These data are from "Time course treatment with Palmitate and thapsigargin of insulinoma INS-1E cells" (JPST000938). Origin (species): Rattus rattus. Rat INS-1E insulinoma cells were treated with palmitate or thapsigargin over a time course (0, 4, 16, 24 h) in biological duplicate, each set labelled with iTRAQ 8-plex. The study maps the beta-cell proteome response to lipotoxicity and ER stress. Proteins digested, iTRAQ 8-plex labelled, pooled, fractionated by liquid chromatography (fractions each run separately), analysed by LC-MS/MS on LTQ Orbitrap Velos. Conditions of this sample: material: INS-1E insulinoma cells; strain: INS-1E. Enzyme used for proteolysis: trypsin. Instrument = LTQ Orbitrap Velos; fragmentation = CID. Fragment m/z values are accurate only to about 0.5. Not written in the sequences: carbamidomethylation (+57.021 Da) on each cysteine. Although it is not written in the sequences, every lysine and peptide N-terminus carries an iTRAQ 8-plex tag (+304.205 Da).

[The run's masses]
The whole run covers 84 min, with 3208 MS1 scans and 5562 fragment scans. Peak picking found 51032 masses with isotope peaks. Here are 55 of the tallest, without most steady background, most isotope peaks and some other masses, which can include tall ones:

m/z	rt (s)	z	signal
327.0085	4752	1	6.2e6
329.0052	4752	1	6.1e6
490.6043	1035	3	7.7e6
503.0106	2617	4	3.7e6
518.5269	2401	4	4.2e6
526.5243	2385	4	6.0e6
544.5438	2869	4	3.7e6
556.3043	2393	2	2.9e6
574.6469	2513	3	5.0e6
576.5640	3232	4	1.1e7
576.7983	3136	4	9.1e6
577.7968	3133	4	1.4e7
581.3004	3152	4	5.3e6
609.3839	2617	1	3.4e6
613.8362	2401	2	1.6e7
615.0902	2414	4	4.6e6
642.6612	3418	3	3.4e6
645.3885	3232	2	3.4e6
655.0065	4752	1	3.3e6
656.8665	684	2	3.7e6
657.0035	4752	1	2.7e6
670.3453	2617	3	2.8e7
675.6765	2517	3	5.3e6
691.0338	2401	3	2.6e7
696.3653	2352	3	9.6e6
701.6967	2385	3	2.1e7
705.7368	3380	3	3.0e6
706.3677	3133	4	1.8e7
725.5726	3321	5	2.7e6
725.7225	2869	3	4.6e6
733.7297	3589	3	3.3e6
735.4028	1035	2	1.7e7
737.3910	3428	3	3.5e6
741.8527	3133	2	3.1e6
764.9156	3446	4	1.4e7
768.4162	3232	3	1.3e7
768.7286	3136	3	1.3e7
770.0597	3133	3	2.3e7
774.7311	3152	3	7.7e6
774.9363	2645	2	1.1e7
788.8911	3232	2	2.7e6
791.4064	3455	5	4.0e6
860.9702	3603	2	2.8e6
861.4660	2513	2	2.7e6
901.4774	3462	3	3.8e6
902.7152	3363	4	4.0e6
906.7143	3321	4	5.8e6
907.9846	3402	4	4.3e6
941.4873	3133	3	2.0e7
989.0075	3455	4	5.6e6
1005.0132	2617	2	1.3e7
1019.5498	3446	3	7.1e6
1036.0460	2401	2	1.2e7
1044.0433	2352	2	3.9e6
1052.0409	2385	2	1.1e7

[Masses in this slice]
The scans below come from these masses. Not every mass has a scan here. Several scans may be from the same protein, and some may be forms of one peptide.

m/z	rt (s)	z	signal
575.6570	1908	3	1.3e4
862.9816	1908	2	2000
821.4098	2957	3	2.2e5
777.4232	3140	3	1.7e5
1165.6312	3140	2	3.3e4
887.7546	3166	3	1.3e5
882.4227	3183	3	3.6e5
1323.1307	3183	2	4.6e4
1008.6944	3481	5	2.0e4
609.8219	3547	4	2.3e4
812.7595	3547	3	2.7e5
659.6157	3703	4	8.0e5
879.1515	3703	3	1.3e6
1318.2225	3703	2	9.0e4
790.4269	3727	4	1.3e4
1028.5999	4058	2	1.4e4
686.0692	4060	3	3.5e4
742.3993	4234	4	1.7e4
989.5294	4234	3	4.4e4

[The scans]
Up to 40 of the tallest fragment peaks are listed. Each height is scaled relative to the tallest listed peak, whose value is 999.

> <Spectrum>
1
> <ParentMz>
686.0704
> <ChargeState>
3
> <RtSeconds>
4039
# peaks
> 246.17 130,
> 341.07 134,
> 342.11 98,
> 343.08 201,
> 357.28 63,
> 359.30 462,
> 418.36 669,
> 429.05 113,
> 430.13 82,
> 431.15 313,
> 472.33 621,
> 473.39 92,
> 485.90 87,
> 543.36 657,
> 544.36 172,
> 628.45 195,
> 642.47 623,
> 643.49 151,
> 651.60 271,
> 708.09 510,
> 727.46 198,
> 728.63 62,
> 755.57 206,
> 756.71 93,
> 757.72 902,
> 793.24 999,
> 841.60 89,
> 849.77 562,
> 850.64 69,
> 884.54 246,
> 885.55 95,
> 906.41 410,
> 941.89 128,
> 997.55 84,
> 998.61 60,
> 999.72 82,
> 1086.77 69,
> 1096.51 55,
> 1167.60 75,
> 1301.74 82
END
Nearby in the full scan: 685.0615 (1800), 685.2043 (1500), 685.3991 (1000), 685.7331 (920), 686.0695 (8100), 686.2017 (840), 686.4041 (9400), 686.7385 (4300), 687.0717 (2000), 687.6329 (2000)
Interpretation: LPIVNESDELVAIIAR, almost certain
Peak labels: b12++ 793.24 | b11++ 757.72 | b1 418.36 | y5 543.36 | y6 642.47 | y4 472.33 | b13++ 849.77 | b10++ 708.09 | y3 359.30 | b14++ 906.41 | b9++ 651.60 | y8 884.54 | y7 755.57 | b4 727.46 | b3 628.45 | y5 13C 544.36 | y6 13C 643.49 | y2 246.17 | b15++ 941.89 | y8 13C 885.55 | y7 13C 756.71 | y4 13C 473.39 | b5 841.60 | b6++ 485.90 | b9 1301.74 | y9 999.72 | y10 1086.77 | b4 13C 728.63

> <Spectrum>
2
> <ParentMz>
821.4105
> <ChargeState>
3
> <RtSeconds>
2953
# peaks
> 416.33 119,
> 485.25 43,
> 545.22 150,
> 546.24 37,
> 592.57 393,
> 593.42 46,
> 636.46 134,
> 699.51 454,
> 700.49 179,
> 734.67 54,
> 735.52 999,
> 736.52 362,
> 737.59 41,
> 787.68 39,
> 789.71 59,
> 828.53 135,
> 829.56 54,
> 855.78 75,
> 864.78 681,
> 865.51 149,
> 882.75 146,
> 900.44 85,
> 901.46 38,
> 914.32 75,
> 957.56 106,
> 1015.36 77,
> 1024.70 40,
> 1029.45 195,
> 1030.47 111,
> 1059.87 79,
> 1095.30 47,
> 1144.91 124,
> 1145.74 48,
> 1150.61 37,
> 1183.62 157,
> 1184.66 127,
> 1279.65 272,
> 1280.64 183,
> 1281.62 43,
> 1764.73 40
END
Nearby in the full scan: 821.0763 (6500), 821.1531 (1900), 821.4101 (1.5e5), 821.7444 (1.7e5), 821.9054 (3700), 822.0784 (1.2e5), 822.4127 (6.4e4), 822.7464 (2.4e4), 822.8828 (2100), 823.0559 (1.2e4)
Interpretation: W(diox)IVP(ox)GGGMEPEEEPSVAAVR, less likely; or W(diox)IVPGGGM(ox)EPEEEPSVAAVR, less likely
Peak labels for the leading candidate: b3 735.52 | y17++ 864.78 | y7 699.51 | y11++ 592.57 | b3 13C 736.52 | b9 1279.65 | b9 13C 1280.64 | y7 13C 700.49 | y11 1183.62 | b13++ 882.75 | y8 828.53 | b2 636.46 | y11 13C 1184.66 | b19++ 1144.91 | y4 416.33 | y9 957.56 | b17++ 1059.87 | y18++ 914.32 | y8 13C 829.56 | b18++ 1095.30 | b8 1150.61

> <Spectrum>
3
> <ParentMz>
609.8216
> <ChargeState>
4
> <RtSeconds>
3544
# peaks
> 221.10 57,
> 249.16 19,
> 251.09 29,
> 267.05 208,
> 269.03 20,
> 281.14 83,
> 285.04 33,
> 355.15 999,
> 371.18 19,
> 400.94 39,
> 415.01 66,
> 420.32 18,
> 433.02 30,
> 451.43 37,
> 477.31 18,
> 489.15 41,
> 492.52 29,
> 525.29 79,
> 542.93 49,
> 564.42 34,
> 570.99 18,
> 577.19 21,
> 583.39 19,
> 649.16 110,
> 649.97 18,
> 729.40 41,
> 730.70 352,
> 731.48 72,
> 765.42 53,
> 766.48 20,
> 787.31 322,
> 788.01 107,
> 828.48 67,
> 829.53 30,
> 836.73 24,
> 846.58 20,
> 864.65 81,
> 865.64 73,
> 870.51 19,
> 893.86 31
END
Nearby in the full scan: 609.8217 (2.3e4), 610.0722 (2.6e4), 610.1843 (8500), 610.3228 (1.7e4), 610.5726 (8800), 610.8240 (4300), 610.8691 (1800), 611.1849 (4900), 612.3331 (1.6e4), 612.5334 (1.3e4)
Interpretation: DGSSGGVIYLVTITADGVDHR, almost certain
Peak labels: b5++ 355.15 | y13++ 730.70 | y14++ 787.31 | y12++ 649.16 | b7 864.65 | b6 765.42 | y10++ 542.93 | b3 564.42 | y17++ 893.86 | y9++ 492.52 | y15++ 836.73 | b7-H2O 846.58 | b6 13C 766.48 | y8 870.51 | b1 420.32

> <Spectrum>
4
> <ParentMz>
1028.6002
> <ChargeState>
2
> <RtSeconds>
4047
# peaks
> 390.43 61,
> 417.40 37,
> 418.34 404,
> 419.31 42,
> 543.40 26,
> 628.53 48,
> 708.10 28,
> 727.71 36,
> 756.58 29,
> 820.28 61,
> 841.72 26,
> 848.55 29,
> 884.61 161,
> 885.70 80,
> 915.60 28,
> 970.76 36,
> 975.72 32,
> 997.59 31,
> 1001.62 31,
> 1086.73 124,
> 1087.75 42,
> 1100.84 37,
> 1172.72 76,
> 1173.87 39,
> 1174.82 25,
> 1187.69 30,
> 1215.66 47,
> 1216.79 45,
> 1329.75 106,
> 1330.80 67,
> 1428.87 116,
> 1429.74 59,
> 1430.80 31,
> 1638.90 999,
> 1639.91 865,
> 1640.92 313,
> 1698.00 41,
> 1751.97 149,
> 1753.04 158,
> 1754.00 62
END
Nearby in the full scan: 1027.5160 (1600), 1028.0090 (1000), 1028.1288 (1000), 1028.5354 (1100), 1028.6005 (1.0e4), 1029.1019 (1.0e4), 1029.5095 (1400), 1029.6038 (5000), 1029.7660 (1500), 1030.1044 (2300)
The same neutral mass as scan 1, in a different charge state and at about the same time. Recurring here: that scan's b1, b3, b4, b5, y5, y8 and y10.
Interpretation: LPIVNESDELVAIIAR, almost certain
Peak labels: y15 1638.90 | y15 13C 1639.91 | b1 418.34 | y8 884.61 | y10 1086.73 | y13 1428.87 | y12 1329.75 | y8 13C 885.70 | b8 1172.72 | y12 13C 1330.80 | y15++ 820.28 | a1 390.43 | y13 13C 1429.74 | b3 628.53 | y11 1215.66 | y11 13C 1216.79 | y10 13C 1087.75 | b1 13C 419.31 | b13 1698.00 | b8 13C 1173.87 | b6 970.76 | b4 727.71 | b5 841.72 | y5 543.40

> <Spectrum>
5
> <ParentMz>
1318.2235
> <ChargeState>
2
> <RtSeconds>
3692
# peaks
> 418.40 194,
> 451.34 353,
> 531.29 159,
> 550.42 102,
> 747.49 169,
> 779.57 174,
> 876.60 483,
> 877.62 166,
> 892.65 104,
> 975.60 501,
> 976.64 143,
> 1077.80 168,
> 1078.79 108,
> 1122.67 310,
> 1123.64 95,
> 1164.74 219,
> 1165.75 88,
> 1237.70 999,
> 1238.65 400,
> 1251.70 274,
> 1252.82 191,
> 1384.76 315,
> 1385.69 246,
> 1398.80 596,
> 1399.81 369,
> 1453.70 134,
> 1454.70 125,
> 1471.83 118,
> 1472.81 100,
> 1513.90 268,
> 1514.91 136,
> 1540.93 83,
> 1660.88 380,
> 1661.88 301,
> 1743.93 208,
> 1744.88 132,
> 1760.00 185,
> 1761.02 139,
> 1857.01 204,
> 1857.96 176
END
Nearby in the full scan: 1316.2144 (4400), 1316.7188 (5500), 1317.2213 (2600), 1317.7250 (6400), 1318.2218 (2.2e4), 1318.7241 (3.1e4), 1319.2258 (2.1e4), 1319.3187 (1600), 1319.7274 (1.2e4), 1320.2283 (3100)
Interpretation: LLSEEVFDFSSGQITQVK, almost certain
Peak labels: b8 1237.70 | y10 1398.80 | b6 975.60 | b5 876.60 | b8 13C 1238.65 | y12 1660.88 | y10 13C 1399.81 | y1 451.34 | b9 1384.76 | b7 1122.67 | y12 13C 1661.88 | y9 1251.70 | y11 1513.90 | b9 13C 1385.69 | y8 1164.74 | b13 1743.93 | b14 1857.01 | b1 418.40 | y9 13C 1252.82 | y13 1760.00 | b14 13C 1857.96 | y4 779.57 | b4 747.49 | y7 1077.80 | b5 13C 877.62 | b2 531.29 | b6 13C 976.64 | y13 13C 1761.02 | y11 13C 1514.91 | b10-H2O 1453.70 | b13 13C 1744.88 | b10-H2O 13C 1454.70 | b10 1471.83 | y7 13C 1078.79 | y5 892.65 | y2 550.42 | b10 13C 1472.81 | b7 13C 1123.64 | y8 13C 1165.75 | b11-H2O 1540.93

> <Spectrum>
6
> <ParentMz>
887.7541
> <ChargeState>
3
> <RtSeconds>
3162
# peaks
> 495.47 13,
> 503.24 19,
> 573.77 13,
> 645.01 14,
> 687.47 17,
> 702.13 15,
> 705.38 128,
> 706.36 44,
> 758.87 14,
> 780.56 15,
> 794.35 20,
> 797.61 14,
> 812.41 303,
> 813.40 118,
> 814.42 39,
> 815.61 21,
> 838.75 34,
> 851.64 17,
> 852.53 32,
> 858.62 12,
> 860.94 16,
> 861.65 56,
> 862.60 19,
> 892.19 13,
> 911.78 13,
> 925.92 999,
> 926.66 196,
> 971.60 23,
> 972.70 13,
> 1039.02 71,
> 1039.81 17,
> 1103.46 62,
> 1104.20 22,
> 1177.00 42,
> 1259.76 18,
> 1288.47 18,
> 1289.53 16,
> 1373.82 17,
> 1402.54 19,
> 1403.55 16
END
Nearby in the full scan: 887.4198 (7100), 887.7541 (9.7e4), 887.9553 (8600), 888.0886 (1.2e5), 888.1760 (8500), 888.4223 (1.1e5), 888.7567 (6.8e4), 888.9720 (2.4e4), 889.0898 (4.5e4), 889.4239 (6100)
Interpretation: LQM(ox)SVPGILNPHEIPEEM(diox)CD, less likely
Peak labels: b14++ 925.92 | y6 812.41 | y6 13C 813.40 | b16++ 1039.02 | y6-H2O 794.35 | y11 1402.54 | y10 1288.47 | b10 1373.82 | y10 13C 1289.53 | y11 13C 1403.55

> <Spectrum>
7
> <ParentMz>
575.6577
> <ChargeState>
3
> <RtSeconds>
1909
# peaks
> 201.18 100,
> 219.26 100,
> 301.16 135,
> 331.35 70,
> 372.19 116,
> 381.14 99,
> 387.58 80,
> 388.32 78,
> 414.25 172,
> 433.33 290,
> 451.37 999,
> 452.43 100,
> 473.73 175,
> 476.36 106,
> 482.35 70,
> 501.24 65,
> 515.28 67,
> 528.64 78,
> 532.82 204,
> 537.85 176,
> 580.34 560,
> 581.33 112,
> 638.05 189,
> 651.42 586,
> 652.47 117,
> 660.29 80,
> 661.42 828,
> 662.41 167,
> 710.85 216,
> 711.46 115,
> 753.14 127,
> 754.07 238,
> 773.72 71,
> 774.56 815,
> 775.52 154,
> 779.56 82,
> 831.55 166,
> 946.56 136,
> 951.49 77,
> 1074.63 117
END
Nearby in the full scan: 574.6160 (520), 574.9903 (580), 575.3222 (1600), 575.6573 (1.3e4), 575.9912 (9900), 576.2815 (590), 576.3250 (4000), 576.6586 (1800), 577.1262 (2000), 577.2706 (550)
Interpretation: QEVIGDQAEK, almost certain
Peak labels: y1 451.37 | b3 661.42 | b4 774.56 | y3 651.42 | y2 580.34 | b1 433.33 | y7++ 532.82 | b9++ or y9-H2O++ 638.05 | b7++ 537.85 | b6++ 473.73 | b3 13C 662.41 | b5 831.55 | b4 13C 775.52 | b6 946.56 | b7 1074.63 | y3 13C 652.47 | y2 13C 581.33 | y6++ 476.36 | y1 13C 452.43 | y4 779.56 | y6 951.49 | b3++ 331.35

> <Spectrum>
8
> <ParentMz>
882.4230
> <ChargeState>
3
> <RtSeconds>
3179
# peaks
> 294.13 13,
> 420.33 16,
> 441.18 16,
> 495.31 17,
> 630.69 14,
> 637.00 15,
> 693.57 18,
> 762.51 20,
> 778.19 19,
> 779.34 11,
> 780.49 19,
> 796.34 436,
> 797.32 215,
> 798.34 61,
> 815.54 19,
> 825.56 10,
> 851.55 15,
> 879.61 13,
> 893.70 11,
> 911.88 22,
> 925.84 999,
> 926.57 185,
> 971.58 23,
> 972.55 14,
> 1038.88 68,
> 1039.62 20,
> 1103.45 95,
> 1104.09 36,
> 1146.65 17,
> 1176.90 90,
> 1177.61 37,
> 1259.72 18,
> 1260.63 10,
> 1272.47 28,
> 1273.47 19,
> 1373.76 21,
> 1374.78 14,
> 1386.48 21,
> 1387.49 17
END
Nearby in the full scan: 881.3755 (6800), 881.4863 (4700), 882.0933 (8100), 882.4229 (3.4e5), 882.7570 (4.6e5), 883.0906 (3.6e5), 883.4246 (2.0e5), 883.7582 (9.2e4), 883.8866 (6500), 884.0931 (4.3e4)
Interpretation: LQM(ox)SVPGILNPHEIPEEM(ox)CD, almost certain
Peak labels: b14++ 925.84 | y6 796.34 | y6 13C 797.32 | b17++ 1103.45 | b18++ 1176.90 | b16++ 1038.88 | y10 1272.47 | b10 1373.76 | y11 1386.48 | y10 13C 1273.47 | b9 1259.72 | y11 13C 1387.49 | b8 1146.65 | b10 13C 1374.78 | b9 13C 1260.63

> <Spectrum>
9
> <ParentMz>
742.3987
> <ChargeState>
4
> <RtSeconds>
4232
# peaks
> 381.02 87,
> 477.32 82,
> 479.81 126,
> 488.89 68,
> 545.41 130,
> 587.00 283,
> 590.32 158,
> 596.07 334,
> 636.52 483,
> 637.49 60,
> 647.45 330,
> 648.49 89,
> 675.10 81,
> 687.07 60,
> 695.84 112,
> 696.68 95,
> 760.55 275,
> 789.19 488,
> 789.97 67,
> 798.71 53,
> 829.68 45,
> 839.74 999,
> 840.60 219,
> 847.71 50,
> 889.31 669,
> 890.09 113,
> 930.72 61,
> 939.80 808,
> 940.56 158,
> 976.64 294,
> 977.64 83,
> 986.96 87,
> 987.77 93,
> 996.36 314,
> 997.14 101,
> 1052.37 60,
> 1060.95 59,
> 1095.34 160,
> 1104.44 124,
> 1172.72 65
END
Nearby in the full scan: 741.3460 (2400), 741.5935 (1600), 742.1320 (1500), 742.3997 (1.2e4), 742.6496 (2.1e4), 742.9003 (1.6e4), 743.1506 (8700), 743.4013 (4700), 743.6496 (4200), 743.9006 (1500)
Interpretation: TALGISELTVTDLFQAIDQEERGR, highly likely
Peak labels: y14++ 839.74 | y16++ 939.80 | y7 or y15++ 889.31 | y13++ 789.19 | b9++ 596.07 | b4 647.45 | y17++ 996.36 | b7 976.64 | b5 760.55 | b3 590.32 | b8++ 545.41 | y19++ 1104.44 | b4 13C 648.49 | b5++ 381.02 | b7 13C 977.64 | b2 477.32 | y11++ 675.10 | b7++ 488.89 | b9-H2O 1172.72 | y16-H2O++ 930.72 | y18++ 1060.95 | b6 847.71 | b6-H2O 829.68

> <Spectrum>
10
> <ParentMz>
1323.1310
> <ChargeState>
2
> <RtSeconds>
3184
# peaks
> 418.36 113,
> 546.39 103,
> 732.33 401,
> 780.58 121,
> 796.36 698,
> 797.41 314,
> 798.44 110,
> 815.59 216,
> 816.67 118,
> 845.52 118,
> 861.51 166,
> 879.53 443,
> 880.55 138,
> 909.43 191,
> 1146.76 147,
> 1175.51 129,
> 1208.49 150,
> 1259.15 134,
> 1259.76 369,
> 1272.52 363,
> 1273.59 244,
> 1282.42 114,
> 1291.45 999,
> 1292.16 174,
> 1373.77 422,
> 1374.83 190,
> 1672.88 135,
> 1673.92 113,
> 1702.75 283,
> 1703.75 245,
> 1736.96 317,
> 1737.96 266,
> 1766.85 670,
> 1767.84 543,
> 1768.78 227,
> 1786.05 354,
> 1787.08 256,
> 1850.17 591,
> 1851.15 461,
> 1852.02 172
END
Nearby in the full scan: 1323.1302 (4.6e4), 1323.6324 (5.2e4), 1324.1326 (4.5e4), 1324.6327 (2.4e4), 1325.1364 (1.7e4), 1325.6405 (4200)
Same neutral mass as scan 8, at another charge and at about the same time. Shared peaks include scan 8's b8, b9, b10, y6 and y10.
Interpretation: LQM(ox)SVPGILNPHEIPEEM(ox)CD, almost certain
Peak labels: y6 796.36 | y15 1766.85 | b14 1850.17 | y15 13C 1767.84 | b14 13C 1851.15 | b5 879.53 | b10 1373.77 | b9 1259.76 | y10 1272.52 | b13 1736.96 | y6 13C 797.41 | b13 13C 1737.96 | y10 13C 1273.59 | y7 909.43 | b10 13C 1374.83 | b5-H2O 861.51 | b8 1146.76 | b5 13C 880.55 | y9 1175.51 | b4 780.58 | b1 418.36 | b2 546.39

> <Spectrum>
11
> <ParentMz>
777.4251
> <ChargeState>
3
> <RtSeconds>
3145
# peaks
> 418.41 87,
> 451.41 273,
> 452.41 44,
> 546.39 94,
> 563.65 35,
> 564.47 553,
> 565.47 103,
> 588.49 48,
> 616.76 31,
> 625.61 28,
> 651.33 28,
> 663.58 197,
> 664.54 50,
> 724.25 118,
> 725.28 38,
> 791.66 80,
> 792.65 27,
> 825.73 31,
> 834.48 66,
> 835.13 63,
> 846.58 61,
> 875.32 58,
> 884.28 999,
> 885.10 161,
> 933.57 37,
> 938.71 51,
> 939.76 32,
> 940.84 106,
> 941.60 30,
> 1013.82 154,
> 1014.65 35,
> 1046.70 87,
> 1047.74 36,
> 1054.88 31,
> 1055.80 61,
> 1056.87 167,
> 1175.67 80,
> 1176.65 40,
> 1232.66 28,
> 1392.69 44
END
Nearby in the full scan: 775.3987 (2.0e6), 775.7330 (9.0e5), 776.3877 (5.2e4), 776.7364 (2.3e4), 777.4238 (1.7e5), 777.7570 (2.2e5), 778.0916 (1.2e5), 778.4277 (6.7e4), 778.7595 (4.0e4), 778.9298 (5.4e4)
Interpretation: IQN(deam)GQSLEGCFQVIK, highly likely
Peak labels: b13++ 884.28 | y2 564.47 | y1 451.41 | y3 663.58 | b14++ 940.84 | y2 13C 565.47 | b2 546.39 | b1 418.41 | b7 1046.70 | b8 1175.67 | y4 791.66 | b12++ 834.48 | b5 846.58 | y5 938.71 | y3 13C 664.54 | b8++ 588.49 | y1 13C 452.41 | b10 1392.69 | b8 13C 1176.65 | b6 933.57 | b7 13C 1047.74 | y5 13C 939.76 | b12-H2O++ 825.73 | b9 1232.66 | y4 13C 792.65

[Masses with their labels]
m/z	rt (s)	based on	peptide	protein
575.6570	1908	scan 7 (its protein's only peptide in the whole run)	QEVIGDQAEK	Chd8 (rests on one peptide)
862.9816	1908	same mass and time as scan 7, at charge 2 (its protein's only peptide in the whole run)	QEVIGDQAEK	Chd8 (rests on one peptide)
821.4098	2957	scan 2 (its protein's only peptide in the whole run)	W(diox)IVP(ox)GGGMEPEEEPSVAAVR (only a guess)	Nudt3, if the peptide is right (rests on one peptide)
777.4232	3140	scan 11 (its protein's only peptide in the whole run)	IQN(deam)GQSLEGCFQVIK	Uba6 (rests on one peptide)
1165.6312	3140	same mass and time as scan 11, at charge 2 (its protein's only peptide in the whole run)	IQN(deam)GQSLEGCFQVIK	Uba6 (rests on one peptide)
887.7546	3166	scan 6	LQM(ox)SVPGILNPHEIPEEM(diox)CD (only a guess)	Xpo1, if the peptide is right
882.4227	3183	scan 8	LQM(ox)SVPGILNPHEIPEEM(ox)CD	Xpo1
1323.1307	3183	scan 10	LQM(ox)SVPGILNPHEIPEEM(ox)CD	Xpo1
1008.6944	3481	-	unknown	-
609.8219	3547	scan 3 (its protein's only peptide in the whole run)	DGSSGGVIYLVTITADGVDHR	Psmb9 (rests on one peptide)
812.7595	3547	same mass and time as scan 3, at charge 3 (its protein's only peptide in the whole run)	DGSSGGVIYLVTITADGVDHR	Psmb9 (rests on one peptide)
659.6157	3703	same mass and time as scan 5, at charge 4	LLSEEVFDFSSGQITQVK	Xpo1
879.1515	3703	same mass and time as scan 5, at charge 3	LLSEEVFDFSSGQITQVK	Xpo1
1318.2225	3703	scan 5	LLSEEVFDFSSGQITQVK	Xpo1
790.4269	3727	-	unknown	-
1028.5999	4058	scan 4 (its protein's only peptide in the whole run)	LPIVNESDELVAIIAR	Impdh2 (rests on one peptide)
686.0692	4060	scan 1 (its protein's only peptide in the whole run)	LPIVNESDELVAIIAR	Impdh2 (rests on one peptide)
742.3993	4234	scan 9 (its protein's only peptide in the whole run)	TALGISELTVTDLFQAIDQEERGR	Lpcat1 (rests on one peptide)
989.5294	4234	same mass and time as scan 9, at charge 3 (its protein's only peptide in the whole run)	TALGISELTVTDLFQAIDQEERGR	Lpcat1 (rests on one peptide)

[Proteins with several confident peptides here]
- Scans 5, 8 and 10: 2 peptides of Exportin-1 (Xpo1, Q80U96, Rattus norvegicus). These scans cover residues 173-190 and 1052-1071 of its 1071 residues. Scan 6 may belong here too.